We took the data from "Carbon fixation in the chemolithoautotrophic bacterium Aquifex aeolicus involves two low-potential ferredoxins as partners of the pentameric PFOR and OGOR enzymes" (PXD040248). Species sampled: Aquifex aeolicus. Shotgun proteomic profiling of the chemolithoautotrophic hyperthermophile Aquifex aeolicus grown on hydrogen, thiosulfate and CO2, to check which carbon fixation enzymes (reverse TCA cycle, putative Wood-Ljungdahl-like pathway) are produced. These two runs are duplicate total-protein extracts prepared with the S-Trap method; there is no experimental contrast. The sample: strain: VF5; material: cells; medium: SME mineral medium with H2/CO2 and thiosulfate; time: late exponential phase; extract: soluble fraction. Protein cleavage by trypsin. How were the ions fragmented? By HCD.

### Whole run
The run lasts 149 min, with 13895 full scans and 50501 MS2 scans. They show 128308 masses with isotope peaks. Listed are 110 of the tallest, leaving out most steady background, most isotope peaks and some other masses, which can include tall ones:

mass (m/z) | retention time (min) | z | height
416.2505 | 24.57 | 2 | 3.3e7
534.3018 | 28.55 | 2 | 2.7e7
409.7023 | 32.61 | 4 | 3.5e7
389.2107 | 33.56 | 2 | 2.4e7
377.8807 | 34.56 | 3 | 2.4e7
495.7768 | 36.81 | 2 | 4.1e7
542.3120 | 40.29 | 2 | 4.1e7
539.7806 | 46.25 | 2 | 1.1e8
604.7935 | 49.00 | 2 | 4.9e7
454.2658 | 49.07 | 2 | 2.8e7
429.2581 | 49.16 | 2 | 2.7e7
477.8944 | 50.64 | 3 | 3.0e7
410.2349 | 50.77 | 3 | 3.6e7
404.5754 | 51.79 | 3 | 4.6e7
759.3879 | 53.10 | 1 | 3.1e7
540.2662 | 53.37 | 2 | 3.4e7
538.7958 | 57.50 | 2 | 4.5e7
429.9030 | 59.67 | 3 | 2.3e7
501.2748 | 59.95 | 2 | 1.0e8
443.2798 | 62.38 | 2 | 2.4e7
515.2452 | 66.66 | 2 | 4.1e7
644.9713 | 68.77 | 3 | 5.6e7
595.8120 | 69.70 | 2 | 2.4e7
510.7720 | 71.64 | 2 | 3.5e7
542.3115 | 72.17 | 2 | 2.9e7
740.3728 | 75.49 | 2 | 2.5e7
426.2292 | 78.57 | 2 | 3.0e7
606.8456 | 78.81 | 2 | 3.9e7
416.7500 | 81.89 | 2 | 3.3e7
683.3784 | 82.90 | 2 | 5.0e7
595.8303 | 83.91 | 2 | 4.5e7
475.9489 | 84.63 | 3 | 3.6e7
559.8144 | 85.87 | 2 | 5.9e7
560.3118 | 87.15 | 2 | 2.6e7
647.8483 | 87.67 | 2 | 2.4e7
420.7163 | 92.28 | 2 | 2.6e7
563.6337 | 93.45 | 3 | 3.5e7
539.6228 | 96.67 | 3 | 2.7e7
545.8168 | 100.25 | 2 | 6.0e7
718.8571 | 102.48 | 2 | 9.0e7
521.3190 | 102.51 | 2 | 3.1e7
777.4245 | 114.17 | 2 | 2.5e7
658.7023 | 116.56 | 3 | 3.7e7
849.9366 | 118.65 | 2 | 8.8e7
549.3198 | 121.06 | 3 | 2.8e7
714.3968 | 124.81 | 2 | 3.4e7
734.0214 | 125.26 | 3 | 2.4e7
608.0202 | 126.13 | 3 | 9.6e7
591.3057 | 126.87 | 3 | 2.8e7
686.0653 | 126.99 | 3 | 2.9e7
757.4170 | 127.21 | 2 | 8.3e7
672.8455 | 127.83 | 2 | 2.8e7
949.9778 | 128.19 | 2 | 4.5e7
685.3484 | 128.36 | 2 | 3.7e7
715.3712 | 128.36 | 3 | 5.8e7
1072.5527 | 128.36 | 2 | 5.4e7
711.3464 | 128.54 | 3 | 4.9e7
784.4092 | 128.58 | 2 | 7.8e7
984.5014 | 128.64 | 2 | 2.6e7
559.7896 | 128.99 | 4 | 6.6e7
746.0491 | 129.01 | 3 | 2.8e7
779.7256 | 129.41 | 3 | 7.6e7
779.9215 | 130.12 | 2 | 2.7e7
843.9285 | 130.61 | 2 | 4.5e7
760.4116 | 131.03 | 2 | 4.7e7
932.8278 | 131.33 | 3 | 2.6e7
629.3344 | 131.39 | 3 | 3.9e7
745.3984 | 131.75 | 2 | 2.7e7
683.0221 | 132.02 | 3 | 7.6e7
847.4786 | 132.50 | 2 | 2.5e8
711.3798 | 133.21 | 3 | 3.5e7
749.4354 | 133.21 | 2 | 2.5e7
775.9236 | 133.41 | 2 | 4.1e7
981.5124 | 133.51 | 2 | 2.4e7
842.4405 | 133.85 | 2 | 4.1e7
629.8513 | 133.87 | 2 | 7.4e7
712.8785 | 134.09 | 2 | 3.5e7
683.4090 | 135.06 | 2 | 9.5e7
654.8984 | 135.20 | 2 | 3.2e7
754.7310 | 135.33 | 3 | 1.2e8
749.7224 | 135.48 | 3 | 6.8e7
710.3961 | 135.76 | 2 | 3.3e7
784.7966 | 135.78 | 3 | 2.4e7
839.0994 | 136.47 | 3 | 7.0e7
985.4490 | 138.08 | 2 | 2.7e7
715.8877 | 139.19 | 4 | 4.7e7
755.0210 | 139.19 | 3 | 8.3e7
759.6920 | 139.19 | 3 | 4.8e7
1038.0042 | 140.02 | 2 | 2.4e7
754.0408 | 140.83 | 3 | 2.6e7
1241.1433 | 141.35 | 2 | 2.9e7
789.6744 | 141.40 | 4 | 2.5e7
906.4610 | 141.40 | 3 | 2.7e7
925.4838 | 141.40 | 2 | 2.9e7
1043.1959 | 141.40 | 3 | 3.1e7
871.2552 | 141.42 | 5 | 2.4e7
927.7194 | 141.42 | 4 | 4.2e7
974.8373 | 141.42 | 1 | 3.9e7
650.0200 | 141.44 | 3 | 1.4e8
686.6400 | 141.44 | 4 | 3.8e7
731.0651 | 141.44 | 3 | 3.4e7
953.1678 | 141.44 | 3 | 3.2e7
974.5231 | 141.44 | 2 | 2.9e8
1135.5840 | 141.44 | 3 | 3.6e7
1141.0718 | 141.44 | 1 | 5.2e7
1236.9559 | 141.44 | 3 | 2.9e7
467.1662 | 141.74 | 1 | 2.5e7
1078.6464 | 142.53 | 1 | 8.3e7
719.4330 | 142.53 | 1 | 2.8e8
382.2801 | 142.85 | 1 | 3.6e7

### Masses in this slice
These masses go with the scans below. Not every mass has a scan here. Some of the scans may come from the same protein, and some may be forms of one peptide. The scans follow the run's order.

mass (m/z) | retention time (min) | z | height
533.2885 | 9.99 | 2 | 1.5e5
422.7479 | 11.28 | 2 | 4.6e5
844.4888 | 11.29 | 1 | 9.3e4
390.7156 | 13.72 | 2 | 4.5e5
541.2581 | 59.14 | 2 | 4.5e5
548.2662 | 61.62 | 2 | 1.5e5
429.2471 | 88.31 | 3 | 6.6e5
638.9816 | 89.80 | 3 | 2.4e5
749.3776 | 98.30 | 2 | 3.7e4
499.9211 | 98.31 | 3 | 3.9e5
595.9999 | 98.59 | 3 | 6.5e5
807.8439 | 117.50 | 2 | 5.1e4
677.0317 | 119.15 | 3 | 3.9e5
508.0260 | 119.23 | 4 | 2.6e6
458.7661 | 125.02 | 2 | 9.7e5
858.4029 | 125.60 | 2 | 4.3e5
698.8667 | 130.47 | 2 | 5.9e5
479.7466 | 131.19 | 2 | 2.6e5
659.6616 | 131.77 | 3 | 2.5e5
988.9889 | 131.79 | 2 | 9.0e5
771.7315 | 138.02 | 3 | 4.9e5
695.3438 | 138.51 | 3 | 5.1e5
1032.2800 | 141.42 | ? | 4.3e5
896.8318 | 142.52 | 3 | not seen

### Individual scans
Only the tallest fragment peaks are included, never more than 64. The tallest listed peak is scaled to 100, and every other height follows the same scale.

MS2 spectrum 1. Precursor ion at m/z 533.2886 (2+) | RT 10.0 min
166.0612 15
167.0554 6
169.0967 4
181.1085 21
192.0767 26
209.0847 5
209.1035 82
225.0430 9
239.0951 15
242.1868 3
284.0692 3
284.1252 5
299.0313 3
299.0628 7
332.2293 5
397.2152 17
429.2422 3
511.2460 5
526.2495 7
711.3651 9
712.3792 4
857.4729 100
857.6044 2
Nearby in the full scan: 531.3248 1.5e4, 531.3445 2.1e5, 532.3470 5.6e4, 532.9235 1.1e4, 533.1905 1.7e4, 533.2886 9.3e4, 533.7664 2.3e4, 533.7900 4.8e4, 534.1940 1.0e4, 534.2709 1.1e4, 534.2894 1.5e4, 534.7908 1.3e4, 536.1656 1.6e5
Likeliest peptide: AHPADIEGKK
Certainty: low
Protein: Glycogen phosphorylase (glgP, O66932), if the peptide is right
Peak labels: 169.10 = int. PA; 181.11 = a2; 209.10 = b2; 284.13 = int. PAD; 332.23 = y3; 429.24 = y8++; 526.25 = int. PADIE; 857.47 = y8

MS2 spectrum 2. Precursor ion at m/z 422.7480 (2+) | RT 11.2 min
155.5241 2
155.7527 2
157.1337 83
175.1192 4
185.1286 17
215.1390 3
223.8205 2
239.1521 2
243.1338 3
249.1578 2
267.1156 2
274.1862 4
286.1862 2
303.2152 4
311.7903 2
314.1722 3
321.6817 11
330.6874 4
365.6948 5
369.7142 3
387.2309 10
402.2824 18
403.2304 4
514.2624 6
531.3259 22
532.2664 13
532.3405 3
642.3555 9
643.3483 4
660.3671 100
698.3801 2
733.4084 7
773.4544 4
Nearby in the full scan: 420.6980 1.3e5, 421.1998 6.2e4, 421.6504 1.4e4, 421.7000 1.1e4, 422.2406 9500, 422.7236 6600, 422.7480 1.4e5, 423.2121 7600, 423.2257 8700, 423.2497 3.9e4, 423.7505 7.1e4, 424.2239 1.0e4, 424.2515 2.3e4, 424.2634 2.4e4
Likeliest peptide: AIEEVRK
Certainty: very high
Protein: Glycogen phosphorylase (glgP, O66932)
Peak labels: 157.13 = a2; 185.13 = b2; 215.14 = int. IE-CO; 243.13 = int. IE; 286.19 = y2-NH3; 303.22 = y2; 314.17 = b3; 321.68 = y5-H2O++; 330.69 = y5++; 387.23 = y6++; 402.28 = y3; 514.26 = int. EEVR; 531.33 = y4; 642.36 = y5-H2O; 643.35 = y5-NH3; 660.37 = y5; 698.38 = b6; 773.45 = y6

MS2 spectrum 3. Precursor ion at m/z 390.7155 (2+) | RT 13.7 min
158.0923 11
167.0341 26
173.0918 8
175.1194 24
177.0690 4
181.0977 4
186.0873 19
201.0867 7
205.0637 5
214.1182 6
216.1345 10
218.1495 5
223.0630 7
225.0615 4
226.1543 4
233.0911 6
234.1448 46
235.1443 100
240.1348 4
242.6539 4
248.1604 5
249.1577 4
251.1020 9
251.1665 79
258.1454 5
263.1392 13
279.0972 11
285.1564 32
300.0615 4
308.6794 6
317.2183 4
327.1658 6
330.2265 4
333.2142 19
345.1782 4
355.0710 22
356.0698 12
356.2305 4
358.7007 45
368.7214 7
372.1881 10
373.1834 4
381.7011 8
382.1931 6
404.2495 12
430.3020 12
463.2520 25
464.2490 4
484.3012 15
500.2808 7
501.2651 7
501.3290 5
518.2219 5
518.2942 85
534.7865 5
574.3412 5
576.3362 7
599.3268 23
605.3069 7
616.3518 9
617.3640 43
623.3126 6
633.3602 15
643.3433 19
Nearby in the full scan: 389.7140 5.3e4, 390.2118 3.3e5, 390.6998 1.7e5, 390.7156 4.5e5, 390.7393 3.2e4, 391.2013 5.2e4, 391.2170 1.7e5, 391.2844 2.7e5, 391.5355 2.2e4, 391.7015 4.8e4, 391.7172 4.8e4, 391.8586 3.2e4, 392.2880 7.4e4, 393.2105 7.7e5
Likeliest peptide: YVNAVSK
Certainty: very high
Protein: Glycogen phosphorylase (glgP, O66932)
Peak labels: 216.13 = y2-H2O; 234.14 = y2; 235.14 = a2; 240.13 = int. AVS-H2O; 258.15 = int. AVS; 263.14 = b2; 285.16 = int. VNA; 333.21 = y3; 372.19 = int. NAVS; 404.25 = y4; 500.28 = y5-H2O; 501.27 = y5-NH3; 518.29 = y5; 617.36 = y6

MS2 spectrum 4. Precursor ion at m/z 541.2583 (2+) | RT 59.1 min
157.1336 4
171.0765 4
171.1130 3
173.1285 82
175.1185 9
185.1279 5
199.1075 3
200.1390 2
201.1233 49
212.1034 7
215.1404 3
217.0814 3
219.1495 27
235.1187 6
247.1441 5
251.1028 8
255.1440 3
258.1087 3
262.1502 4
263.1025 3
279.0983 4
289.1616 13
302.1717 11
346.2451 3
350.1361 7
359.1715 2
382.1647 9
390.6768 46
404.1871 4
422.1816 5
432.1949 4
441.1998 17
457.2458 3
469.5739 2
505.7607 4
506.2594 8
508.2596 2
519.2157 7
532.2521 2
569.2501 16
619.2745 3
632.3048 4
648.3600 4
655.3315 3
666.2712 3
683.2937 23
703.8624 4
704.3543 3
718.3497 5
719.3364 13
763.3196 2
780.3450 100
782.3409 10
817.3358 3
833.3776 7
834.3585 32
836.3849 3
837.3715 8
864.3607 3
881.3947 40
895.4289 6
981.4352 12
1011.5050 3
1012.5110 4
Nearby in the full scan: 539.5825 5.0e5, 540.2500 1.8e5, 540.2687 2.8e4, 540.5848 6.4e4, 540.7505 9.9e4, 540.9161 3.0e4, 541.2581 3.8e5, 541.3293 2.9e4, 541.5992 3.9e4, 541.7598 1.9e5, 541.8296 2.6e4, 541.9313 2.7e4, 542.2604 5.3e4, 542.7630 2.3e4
Likeliest peptide: SITPNFC[+57.0215]SR
Certainty: very high
Protein: Glycogen phosphorylase (glgP, O66932)
Peak labels: 171.11 = int. TP-CO; 173.13 = a2; 175.12 = y1; 199.11 = int. TP; 201.12 = b2; 212.10 = int. PN; 215.14 = int. IT; 262.15 = y2; 302.17 = b3; 359.17 = int. PNF; 382.16 = y6-NH3++; 390.68 = y6++; 422.18 = y3; 432.19 = y7-H2O++; 441.20 = y7++; 532.25 = precursor-H2O++; 569.25 = y4; 666.27 = y5-NH3; 683.29 = y5; 763.32 = y6-NH3; 780.35 = y6; 864.36 = y7-NH3; 881.39 = y7

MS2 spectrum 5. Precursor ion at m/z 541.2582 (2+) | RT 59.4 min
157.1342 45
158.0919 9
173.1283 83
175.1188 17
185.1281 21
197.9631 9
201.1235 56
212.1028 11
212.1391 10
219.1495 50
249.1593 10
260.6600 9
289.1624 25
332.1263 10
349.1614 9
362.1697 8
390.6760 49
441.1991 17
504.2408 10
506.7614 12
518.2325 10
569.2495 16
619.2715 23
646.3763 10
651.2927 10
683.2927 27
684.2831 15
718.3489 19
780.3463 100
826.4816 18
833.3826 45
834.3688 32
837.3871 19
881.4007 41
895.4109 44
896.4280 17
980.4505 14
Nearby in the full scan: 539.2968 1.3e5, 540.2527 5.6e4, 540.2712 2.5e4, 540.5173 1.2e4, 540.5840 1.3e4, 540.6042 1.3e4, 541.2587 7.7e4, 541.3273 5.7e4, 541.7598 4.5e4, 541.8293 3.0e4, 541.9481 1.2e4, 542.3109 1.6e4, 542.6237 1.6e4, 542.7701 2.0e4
Same precursor as scan 4 and at about the same time. Recurring here: that scan's b2, y1, y4, y5, y6, y6++, y7 and y7++.
Likeliest peptide: SITPNFC[+57.0215]SR
Certainty: very high
Protein: Glycogen phosphorylase (glgP, O66932)
Peak labels: 158.09 = y1-NH3; 173.13 = a2; 175.12 = y1; 201.12 = b2; 212.10 = int. PN; 390.68 = y6++; 441.20 = y7++; 569.25 = y4; 683.29 = y5; 780.35 = y6; 881.40 = y7

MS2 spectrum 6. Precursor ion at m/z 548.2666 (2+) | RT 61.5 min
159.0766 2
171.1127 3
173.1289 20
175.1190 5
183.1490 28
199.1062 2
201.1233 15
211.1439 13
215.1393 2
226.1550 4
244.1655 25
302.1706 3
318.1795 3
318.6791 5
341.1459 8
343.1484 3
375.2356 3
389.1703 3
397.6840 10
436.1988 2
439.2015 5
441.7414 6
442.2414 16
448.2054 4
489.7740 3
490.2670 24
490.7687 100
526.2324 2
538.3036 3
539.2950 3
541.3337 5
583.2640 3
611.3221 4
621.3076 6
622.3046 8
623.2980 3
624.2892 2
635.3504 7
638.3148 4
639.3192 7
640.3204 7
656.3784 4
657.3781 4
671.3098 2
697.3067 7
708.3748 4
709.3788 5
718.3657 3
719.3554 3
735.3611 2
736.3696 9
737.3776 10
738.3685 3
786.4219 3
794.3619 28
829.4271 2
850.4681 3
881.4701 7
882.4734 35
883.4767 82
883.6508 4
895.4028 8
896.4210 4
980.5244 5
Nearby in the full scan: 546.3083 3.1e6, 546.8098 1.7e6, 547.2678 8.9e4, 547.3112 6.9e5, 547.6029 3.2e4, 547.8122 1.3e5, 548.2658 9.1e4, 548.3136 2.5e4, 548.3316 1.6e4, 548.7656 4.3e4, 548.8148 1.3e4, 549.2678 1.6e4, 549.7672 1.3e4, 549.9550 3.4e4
Against scan 4, the neutral mass is about 14.02 Da heavier. Recurring here: scan 4's b2, b3 and y1. Shifted by that mass, divided by the ion's charge: that scan's y3 to 436.20, y4 to 583.26, y5 to 697.31, y6 to 794.36, y6++ to 397.68.
Likeliest peptide: SITPNFC[+71.0371]SR
Certainty: moderate
Protein: Glycogen phosphorylase (glgP, O66932), if the peptide is right
Peak labels: 173.13 = a2; 175.12 = y1; 201.12 = b2; 302.17 = b3; 389.17 = y6-NH3++; 397.68 = y6++; 436.20 = y3; 439.20 = y7-H2O++; 448.21 = y7++; 583.26 = y4; 697.31 = y5; 794.36 = y6; 895.40 = y7

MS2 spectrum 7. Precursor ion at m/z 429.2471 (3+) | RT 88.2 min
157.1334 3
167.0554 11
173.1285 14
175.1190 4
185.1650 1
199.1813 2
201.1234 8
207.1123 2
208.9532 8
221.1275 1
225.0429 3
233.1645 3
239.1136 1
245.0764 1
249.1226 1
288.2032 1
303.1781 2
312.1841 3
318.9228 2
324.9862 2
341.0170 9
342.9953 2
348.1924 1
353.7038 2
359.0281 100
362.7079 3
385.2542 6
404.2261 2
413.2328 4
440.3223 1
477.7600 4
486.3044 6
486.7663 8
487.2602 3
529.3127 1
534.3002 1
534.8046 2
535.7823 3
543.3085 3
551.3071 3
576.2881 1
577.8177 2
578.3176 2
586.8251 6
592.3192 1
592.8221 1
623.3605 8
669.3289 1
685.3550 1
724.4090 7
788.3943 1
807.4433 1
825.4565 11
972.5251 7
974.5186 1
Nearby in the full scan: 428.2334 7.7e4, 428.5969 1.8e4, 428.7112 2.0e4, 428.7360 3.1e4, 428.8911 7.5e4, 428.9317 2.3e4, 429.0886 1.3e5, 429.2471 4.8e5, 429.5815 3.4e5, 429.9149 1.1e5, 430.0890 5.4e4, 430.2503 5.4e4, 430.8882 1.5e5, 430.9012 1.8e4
Likeliest peptide: ISLFTTHTPLR
Certainty: very high
Protein: Glycogen phosphorylase (glgP, O66932)
Peak labels: 173.13 = a2; 175.12 = y1; 201.12 = b2; 221.13 = int. FT-CO; 239.11 = int. TH; 249.12 = int. FT; 288.20 = y2; 303.18 = y5-H2O++; 312.18 = y5++; 348.19 = int. SLF; 353.70 = y6-H2O++; 362.71 = y6++; 385.25 = y3; 404.23 = y7-H2O++; 413.23 = y7++; 477.76 = y8-H2O++; 486.30 = y4; 486.77 = y8++; 534.30 = y9-H2O++; 534.80 = y9-H2O++ 13C; 543.31 = y9++; 577.82 = y10-H2O++; 578.32 = y10-H2O++ 13C; 586.83 = y10++; 623.36 = y5; 724.41 = y6; 807.44 = y7-H2O; 825.46 = y7; 972.53 = y8

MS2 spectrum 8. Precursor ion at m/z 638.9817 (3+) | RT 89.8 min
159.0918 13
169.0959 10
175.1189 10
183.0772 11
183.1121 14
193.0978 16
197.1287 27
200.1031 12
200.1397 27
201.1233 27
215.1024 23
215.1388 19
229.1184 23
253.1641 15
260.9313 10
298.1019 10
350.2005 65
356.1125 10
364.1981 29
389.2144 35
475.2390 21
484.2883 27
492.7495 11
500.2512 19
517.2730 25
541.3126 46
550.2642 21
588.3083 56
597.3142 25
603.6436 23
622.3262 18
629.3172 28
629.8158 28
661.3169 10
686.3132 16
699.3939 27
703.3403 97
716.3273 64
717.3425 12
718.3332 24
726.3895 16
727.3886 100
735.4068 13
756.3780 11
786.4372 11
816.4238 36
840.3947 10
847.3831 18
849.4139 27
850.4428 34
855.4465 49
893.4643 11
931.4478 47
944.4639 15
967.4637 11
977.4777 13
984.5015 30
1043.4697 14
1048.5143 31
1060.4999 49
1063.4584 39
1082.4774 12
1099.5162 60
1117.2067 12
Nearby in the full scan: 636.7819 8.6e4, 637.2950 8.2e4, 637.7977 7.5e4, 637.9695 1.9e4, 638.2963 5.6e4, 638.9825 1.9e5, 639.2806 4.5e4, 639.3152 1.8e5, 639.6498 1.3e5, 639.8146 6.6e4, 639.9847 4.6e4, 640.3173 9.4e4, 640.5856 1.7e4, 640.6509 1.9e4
Likeliest peptide: IRVDGWQEDLDAQNQK
Certainty: very high
Protein: Glycogen phosphorylase (glgP, O66932)
Peak labels: 159.09 = imm. W; 200.10 = int. AQ; 201.12 = int. DL-CO; 215.10 = int. VD; 229.12 = int. DL; 253.16 = b2-NH3; 364.20 = b6++; 389.21 = y3; 484.29 = b4; 492.75 = b8++; 500.25 = y4-NH3; 517.27 = y4; 541.31 = b5; 550.26 = b9++; 588.31 = y5; 686.31 = y6-NH3; 699.39 = a6; 703.34 = y6; 716.33 = y12++; 727.39 = b6; 816.42 = y7; 855.45 = b7; 931.45 = y8; 967.46 = b8-NH3; 1043.47 = y9-NH3; 1060.50 = y9; 1099.52 = b9

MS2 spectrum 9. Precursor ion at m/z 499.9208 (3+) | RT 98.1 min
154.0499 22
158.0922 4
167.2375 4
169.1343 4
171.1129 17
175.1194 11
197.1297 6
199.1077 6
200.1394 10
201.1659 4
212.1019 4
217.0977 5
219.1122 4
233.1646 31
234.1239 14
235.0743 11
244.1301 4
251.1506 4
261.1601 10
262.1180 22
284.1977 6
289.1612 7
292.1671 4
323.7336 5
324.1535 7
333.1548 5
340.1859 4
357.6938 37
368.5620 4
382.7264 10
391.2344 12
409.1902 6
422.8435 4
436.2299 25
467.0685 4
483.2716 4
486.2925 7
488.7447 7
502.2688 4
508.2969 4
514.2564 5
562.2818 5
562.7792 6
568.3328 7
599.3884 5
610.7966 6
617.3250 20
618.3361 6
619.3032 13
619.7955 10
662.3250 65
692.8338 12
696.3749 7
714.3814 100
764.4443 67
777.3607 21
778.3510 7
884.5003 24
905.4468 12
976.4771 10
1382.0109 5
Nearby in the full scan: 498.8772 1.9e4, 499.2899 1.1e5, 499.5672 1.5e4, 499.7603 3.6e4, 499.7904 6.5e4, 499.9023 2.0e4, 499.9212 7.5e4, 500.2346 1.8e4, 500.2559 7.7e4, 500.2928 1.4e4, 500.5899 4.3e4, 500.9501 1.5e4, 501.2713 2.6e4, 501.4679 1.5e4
Likeliest peptide: IFNFAKDPEFGGR
Certainty: very high
Protein: Glycogen phosphorylase (glgP, O66932)
Peak labels: 158.09 = y1-NH3; 175.12 = y1; 233.16 = a2; 261.16 = b2; 262.12 = int. FGG; 289.16 = y3; 333.15 = int. NFA; 436.23 = y4; 488.74 = y9++; 562.28 = y10++; 562.78 = y10++ 13C; 610.80 = y11-NH3++; 619.30 = y11++; 662.33 = y6; 692.83 = y12++; 777.36 = y7; 905.45 = y8; 976.48 = y9

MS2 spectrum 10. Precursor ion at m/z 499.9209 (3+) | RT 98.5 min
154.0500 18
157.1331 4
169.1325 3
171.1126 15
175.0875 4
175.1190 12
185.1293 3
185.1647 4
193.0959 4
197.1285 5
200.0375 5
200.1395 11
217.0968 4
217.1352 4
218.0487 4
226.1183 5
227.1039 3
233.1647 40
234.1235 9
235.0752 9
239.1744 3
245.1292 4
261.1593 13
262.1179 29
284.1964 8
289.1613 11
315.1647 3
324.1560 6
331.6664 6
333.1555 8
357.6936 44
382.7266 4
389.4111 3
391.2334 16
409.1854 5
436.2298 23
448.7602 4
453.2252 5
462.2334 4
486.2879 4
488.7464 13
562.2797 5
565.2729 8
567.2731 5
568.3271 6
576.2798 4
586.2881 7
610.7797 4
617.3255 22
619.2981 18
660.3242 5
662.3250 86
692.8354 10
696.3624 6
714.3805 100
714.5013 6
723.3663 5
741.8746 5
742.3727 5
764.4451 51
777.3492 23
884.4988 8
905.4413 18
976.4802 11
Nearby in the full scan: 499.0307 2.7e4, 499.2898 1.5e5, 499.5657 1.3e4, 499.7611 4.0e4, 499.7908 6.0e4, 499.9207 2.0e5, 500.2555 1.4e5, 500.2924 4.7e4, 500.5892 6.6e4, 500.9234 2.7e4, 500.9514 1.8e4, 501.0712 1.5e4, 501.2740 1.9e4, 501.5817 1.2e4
Same precursor as scan 9 and at about the same time. Recurring here: scan 9's y6, y7, y8, y9, y9++, y10++, y11++ and y12++.
Likeliest peptide: IFNFAKDPEFGGR
Certainty: very high
Protein: Glycogen phosphorylase (glgP, O66932)
Peak labels: 175.12 = y1; 233.16 = a2; 261.16 = b2; 262.12 = int. FGG; 289.16 = y3; 315.16 = int. AKD; 331.67 = y6++; 333.16 = int. NFA; 409.19 = int. FNF; 436.23 = y4; 453.23 = y8++; 462.23 = int. FAKD; 488.75 = y9++; 562.28 = y10++; 565.27 = y5; 576.28 = b5-NH3; 619.30 = y11++; 662.33 = y6; 692.84 = y12++; 777.35 = y7; 905.44 = y8; 976.48 = y9

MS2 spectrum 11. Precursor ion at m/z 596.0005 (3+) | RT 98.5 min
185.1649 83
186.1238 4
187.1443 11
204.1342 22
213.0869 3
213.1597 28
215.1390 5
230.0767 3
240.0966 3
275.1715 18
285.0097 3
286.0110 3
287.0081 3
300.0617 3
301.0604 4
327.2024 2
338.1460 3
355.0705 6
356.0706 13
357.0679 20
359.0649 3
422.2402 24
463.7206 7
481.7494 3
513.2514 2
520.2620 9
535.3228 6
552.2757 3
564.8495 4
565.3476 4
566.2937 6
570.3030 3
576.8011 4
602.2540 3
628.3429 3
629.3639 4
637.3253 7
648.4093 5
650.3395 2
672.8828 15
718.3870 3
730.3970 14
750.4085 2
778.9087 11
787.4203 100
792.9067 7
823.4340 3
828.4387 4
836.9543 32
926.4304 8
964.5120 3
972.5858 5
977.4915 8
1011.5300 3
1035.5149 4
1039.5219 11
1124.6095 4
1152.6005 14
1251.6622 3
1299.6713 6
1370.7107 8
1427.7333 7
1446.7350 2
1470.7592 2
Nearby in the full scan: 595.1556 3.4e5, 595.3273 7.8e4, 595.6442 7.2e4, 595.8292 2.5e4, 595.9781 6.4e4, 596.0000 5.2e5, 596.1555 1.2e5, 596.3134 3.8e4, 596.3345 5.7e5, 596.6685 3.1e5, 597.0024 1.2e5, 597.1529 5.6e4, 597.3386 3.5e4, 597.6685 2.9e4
Likeliest peptide: IVNDSERPVQIIFAGK
Certainty: high
Next best: IVNDSERPQVIIFAGK [very low]
The order of two neighbouring residues is in doubt.
Protein: Glycogen phosphorylase (glgP, O66932)
Peak labels (best match): 185.16 = a2; 186.12 = y2-H2O; 204.13 = y2; 213.16 = b2; 230.08 = int. ND; 275.17 = y3; 327.20 = b3; 422.24 = y4; 535.32 = y5; 564.85 = y10++; 565.35 = y10++ 13C; 629.36 = y11++; 648.41 = y6; 672.88 = y12++; 730.40 = y13++; 778.91 = y14-NH3++; 787.42 = y14++; 828.44 = y15-NH3++; 836.95 = y15++; 972.59 = y9; 1251.66 = b11

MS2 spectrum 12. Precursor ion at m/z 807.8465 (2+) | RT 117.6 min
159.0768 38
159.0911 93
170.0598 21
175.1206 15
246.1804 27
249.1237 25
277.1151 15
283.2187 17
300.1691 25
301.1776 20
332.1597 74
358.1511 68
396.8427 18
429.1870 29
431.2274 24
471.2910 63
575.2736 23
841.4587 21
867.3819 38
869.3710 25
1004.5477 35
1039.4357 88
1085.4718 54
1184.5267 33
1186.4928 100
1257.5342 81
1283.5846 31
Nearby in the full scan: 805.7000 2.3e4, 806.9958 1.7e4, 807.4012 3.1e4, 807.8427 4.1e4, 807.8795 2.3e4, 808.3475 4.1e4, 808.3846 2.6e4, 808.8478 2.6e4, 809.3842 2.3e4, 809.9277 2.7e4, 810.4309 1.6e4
Likeliest peptide: NGWAFGDYEVEGDR
Certainty: high
Protein: Glycogen phosphorylase (glgP, O66932)
Peak labels: 159.09 = imm. W; 175.12 = y1; 358.15 = b3; 429.19 = b4; 575.27 = y5; 867.38 = y7; 1039.44 = y9; 1186.49 = y10; 1257.53 = y11

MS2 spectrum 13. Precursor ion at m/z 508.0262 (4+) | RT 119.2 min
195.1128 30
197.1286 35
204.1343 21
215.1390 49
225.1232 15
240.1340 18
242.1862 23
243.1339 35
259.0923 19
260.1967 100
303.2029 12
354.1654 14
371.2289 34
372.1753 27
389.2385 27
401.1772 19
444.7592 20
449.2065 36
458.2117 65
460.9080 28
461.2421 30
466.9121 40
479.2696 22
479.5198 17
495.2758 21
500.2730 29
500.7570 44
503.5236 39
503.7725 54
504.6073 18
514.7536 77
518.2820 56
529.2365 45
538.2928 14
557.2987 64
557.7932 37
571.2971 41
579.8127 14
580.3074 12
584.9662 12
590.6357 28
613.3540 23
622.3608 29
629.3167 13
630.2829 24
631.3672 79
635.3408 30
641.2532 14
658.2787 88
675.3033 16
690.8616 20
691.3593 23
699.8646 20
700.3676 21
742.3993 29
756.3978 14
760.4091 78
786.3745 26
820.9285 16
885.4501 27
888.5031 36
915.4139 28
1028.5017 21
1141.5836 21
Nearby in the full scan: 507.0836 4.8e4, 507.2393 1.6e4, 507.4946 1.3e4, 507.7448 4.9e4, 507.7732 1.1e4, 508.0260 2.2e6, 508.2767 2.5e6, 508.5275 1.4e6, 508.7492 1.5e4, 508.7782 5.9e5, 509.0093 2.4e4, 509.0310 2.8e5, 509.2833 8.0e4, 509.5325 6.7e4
Likeliest peptide: no reliable match

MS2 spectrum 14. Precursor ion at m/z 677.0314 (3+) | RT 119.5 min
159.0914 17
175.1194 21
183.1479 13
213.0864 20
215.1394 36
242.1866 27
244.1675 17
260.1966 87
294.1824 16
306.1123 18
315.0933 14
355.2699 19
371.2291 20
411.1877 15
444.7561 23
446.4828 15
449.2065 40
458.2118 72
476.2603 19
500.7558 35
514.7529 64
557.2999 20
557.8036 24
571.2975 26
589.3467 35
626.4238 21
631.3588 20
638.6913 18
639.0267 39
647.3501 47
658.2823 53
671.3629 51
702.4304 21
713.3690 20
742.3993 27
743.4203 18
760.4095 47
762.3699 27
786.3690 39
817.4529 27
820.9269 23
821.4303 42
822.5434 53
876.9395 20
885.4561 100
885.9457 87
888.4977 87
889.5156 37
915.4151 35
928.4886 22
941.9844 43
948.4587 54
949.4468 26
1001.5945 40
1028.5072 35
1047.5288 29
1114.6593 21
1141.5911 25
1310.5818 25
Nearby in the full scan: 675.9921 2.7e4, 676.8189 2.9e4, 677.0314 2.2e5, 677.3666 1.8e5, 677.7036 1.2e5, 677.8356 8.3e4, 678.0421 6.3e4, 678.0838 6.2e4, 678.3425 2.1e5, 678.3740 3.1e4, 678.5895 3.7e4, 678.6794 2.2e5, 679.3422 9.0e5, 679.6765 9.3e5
Likeliest peptide: unknown

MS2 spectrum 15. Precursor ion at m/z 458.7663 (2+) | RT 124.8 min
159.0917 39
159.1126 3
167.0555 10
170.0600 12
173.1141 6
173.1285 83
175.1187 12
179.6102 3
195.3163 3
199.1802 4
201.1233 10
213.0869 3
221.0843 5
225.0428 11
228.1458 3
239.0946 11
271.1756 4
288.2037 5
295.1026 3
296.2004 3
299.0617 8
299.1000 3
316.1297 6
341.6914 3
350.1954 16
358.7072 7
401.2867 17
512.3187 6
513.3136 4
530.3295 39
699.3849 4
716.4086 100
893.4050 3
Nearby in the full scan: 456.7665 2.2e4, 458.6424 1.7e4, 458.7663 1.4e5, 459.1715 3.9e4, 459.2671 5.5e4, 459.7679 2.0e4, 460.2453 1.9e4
Likeliest peptide: SLWELIR
Certainty: very high
Protein: Glycogen phosphorylase (glgP, O66932)
Peak labels: 159.09 = imm. W; 173.13 = a2; 175.12 = y1; 201.12 = b2; 271.18 = y2-NH3; 288.20 = y2; 316.13 = int. WE; 350.20 = y5-NH3++; 358.71 = y5++; 401.29 = y3; 512.32 = y4-H2O; 530.33 = y4; 699.38 = y5-NH3; 716.41 = y5

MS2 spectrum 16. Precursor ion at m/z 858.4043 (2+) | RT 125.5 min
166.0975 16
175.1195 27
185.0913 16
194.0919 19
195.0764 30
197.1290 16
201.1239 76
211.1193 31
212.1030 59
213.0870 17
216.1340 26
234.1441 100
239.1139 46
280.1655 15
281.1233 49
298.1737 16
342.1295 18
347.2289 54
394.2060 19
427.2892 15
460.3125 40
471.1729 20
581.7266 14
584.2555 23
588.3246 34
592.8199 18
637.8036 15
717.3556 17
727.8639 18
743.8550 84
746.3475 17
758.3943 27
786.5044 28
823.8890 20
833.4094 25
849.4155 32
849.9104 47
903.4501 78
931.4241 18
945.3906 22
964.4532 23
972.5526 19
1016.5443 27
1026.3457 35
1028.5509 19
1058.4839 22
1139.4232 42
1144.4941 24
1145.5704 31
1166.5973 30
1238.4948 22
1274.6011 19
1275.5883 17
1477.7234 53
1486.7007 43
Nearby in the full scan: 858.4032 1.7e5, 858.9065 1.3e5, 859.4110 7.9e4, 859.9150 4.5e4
Likeliest peptide: DIPDEELWEYHIR picked at isotope +1
Certainty: high
Protein: Glycogen phosphorylase (glgP, O66932)
Peak labels: 175.12 = y1; 201.12 = a2; 298.17 = a3; 342.13 = int. PDE; 471.17 = int. PDEE; 584.26 = int. PDEEL; 588.32 = y4; 637.80 = y9++; 717.36 = y5; 743.86 = y11++; 903.45 = y6; 1016.54 = y7; 1145.57 = y8; 1274.60 = y9; 1486.70 = y11

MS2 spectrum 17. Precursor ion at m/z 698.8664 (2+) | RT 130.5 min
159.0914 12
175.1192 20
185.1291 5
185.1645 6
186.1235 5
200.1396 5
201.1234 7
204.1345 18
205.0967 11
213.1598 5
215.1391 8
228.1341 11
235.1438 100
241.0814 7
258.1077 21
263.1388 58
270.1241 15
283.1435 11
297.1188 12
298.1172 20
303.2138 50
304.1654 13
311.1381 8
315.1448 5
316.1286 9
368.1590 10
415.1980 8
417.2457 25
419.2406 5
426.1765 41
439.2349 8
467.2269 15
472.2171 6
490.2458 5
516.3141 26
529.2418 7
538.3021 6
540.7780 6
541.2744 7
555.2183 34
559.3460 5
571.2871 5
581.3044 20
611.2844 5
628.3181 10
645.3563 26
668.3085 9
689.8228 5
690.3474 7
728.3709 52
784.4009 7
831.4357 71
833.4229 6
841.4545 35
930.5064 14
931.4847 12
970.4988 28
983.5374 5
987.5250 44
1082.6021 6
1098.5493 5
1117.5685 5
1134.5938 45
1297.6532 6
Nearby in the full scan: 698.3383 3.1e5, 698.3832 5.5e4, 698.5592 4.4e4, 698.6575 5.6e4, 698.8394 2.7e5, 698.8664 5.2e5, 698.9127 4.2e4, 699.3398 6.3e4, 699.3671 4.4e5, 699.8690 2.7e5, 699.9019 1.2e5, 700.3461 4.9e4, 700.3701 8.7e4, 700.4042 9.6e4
Likeliest peptide: VYFGVWEVNVGK
Certainty: very high
Protein: Glycogen phosphorylase (glgP, O66932)
Peak labels: 159.09 = imm. W; 186.12 = y2-H2O; 204.13 = y2; 205.10 = int. FG; 235.14 = a2; 263.14 = b2; 283.14 = int. YF-CO; 298.12 = int. WE-H2O; 304.17 = int. FGV; 311.14 = int. YF; 316.13 = int. WE; 368.16 = int. YFG; 415.20 = int. VWE; 417.25 = y4; 439.23 = a4; 467.23 = b4; 472.22 = int. GVWE; 490.25 = int. FGVW; 516.31 = y5; 529.24 = int. WEVN; 645.36 = y6; 690.35 = precursor-NH3++; 831.44 = y7; 930.51 = y8; 970.50 = y9-NH3; 987.53 = y9; 1117.57 = y10-NH3; 1134.59 = y10; 1297.65 = y11

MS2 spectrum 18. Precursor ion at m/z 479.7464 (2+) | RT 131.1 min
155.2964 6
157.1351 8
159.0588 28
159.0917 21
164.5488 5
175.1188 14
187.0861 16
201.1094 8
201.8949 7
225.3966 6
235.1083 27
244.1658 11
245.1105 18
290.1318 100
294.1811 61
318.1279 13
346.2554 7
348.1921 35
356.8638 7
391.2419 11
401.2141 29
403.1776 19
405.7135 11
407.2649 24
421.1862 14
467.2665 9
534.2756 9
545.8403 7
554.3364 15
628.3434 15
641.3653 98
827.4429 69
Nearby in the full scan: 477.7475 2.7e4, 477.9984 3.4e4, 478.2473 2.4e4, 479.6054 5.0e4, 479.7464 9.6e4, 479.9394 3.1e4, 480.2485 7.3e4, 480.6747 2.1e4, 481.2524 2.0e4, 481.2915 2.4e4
Likeliest peptide: MWSFLFK
Certainty: very high
Protein: Glycogen phosphorylase (glgP, O66932)
Peak labels: 159.09 = imm. W; 235.11 = int. SF; 290.13 = a2; 294.18 = y2; 318.13 = b2; 348.19 = int. SFL; 403.18 = int. WSF-H2O; 405.71 = y6-NH3++; 407.26 = y3; 421.19 = int. WSF; 554.34 = y4; 641.37 = y5; 827.44 = y6

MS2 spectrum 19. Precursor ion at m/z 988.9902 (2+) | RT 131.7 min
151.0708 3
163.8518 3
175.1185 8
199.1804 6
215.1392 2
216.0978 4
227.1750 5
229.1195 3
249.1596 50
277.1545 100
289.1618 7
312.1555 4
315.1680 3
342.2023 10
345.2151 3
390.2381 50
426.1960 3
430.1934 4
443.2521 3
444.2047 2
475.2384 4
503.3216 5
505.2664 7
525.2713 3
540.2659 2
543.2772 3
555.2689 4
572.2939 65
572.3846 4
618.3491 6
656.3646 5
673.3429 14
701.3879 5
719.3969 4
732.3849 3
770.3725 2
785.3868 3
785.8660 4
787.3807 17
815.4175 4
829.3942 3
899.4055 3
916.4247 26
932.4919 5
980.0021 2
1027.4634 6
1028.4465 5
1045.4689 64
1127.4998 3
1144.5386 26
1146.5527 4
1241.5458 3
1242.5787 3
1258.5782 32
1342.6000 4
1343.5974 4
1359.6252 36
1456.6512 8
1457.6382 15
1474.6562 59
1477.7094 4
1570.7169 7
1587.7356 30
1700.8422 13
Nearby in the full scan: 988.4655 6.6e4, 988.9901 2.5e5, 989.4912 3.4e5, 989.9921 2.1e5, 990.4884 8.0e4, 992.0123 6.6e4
Likeliest peptide: LYLLDTNVEENTPWNR
Certainty: very high
Protein: Glycogen phosphorylase (glgP, O66932)
Peak labels: 175.12 = y1; 199.18 = int. LL-CO; 216.10 = int. TN; 227.18 = int. LL; 229.12 = int. LD; 249.16 = a2; 277.15 = b2; 289.16 = y2; 315.17 = int. TNV; 342.20 = int. LLD; 390.24 = b3; 430.19 = int. DTNV; 443.25 = int. LLDT; 444.20 = int. LDTN; 475.24 = y3; 503.32 = b4; 505.27 = int. YLLD; 555.27 = y4-NH3; 572.29 = y4; 618.35 = b5; 673.34 = y5; 701.39 = b6-H2O; 719.40 = b6; 785.87 = y13-NH3++; 787.38 = y6; 899.41 = y7-NH3; 916.42 = y7; 1027.46 = y8-H2O; 1028.45 = y8-NH3; 1045.47 = y8; 1127.50 = y9-NH3; 1144.54 = y9; 1241.55 = y10-NH3; 1258.58 = y10; 1342.60 = y11-NH3; 1343.60 = y11-NH3 13C; 1359.63 = y11; 1456.65 = y12-H2O; 1457.64 = y12-NH3; 1474.66 = y12; 1570.72 = y13-NH3; 1587.74 = y13

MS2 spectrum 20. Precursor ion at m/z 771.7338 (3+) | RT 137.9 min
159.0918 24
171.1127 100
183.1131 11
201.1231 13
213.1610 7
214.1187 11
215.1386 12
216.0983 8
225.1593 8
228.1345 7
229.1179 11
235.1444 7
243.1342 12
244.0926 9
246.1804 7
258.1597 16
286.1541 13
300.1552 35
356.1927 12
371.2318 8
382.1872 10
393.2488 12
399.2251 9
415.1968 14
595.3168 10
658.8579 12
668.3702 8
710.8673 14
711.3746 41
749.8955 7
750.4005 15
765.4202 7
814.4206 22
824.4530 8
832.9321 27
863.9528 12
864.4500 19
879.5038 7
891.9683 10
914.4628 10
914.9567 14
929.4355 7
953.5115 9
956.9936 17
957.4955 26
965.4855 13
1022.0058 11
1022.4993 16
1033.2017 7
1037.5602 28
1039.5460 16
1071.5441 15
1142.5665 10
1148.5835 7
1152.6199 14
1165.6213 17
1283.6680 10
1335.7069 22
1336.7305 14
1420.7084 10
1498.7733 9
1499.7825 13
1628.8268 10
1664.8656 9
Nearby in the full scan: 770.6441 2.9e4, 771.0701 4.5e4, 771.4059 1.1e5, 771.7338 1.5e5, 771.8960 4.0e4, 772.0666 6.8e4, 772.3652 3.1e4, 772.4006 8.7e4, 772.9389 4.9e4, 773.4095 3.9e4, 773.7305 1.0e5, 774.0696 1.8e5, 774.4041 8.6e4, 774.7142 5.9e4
Likeliest peptide: VAVNTYPFHMIEEQFLFVK picked at isotope +1
Certainty: very high
Protein: Glycogen phosphorylase (glgP, O66932)
Peak labels: 171.11 = b2; 246.18 = y2; 382.19 = int. PFH; 393.25 = y3; 710.87 = y11++; 711.37 = y11++ 13C; 832.93 = y13++; 914.46 = y14++; 914.96 = y14++ 13C; 1022.01 = y16++; 1022.50 = y16++ 13C; 1039.55 = y8; 1071.54 = y17++; 1152.62 = y9; 1283.67 = y10; 1420.71 = y11; 1664.87 = y13

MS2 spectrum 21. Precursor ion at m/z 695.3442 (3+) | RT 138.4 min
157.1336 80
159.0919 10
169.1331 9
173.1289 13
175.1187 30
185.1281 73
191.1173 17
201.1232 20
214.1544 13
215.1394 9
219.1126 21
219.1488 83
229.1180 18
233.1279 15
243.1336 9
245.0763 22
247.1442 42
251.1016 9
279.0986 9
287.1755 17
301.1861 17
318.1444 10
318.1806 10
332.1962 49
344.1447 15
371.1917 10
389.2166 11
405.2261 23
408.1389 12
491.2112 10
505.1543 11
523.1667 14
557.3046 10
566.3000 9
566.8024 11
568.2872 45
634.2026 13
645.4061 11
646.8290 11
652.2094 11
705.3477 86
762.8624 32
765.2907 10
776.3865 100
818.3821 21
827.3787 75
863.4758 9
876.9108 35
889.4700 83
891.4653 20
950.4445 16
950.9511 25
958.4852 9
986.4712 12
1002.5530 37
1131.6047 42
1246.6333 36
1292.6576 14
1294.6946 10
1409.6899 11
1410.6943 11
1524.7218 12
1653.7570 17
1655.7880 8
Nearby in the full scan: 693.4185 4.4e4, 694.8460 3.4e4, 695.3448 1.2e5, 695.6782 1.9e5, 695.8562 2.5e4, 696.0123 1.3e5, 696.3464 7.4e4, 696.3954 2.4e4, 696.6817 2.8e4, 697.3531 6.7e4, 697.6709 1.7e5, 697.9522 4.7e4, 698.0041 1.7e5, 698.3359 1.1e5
Likeliest peptide: IAFVEDYDELLAHYMVR
Certainty: very high
Protein: Glycogen phosphorylase (glgP, O66932)
Peak labels: 157.13 = a2; 175.12 = y1; 185.13 = b2; 191.12 = int. AF-CO; 201.12 = int. VE-CO; 215.14 = int. EL-CO; 219.11 = int. AF; 219.15 = int. FV-CO; 229.12 = int. VE; 243.13 = int. EL; 245.08 = int. ED; 247.14 = int. FV; 251.10 = int. DY-CO; 279.10 = int. DY; 318.18 = int. AFV; 332.20 = b3; 344.14 = int. VED; 405.23 = y3; 408.14 = int. EDY; 491.21 = int. FVED; 523.17 = int. EDYD; 557.30 = y9-H2O++; 566.30 = y9++; 566.80 = y9++ 13C; 568.29 = y4; 705.35 = y5; 762.86 = y12++; 776.39 = y6; 818.38 = y13-H2O++; 827.38 = y13++; 876.91 = y14++; 889.47 = y7; 950.44 = y15++; 950.95 = y15++ 13C; 1002.55 = y8; 1131.60 = y9; 1246.63 = y10; 1409.69 = y11; 1410.69 = y11 13C; 1524.72 = y12; 1653.76 = y13

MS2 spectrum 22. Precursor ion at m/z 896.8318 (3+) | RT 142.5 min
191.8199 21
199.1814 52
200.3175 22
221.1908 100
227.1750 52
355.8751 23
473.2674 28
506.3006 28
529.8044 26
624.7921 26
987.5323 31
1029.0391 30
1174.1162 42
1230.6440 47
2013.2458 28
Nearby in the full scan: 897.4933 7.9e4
Likeliest peptide: none found

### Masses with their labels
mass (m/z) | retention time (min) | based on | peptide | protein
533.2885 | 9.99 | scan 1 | AHPADIEGKK (uncertain) | glgP, if the peptide is right
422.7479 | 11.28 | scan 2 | AIEEVRK | glgP
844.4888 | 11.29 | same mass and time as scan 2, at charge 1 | AIEEVRK | glgP
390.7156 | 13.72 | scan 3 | YVNAVSK | glgP
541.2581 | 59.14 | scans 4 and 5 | SITPNFC[+57.0215]SR | glgP
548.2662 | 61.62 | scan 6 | SITPNFC[+71.0371]SR (uncertain) | glgP, if the peptide is right
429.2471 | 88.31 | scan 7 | ISLFTTHTPLR | glgP
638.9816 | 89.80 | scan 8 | IRVDGWQEDLDAQNQK | glgP
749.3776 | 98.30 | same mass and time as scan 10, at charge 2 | IFNFAKDPEFGGR | glgP
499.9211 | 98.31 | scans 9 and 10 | IFNFAKDPEFGGR | glgP
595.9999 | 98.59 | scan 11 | IVNDSERPVQIIFAGK | glgP
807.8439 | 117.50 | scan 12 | NGWAFGDYEVEGDR | glgP
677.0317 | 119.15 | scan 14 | not assigned | -
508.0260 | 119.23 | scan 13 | not assigned | -
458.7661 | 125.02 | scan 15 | SLWELIR | glgP
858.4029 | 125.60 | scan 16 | DIPDEELWEYHIR picked at isotope +1 | glgP
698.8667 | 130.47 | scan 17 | VYFGVWEVNVGK | glgP
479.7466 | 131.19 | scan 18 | MWSFLFK | glgP
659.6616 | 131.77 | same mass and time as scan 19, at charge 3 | LYLLDTNVEENTPWNR | glgP
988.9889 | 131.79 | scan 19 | LYLLDTNVEENTPWNR | glgP
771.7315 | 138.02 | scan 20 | VAVNTYPFHMIEEQFLFVK picked at isotope +1 | glgP
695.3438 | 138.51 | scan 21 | IAFVEDYDELLAHYMVR | glgP
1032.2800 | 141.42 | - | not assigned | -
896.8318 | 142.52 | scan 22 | not assigned | -

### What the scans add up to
- Scans 2, 3, 4, 5, 7, 8, 9, 10, 11, 12, 15, 16, 17, 18, 19, 20 and 21: 15 peptides of Glycogen phosphorylase (glgP, O66932). These scans cover residues 146-161, 188-199, 202-217, 284-320, 356-362, 371-377, 420-439, 505-520, 535-564, 610-623 and 665-673 of its 692 residues. Scans 1 and 6 may belong here too.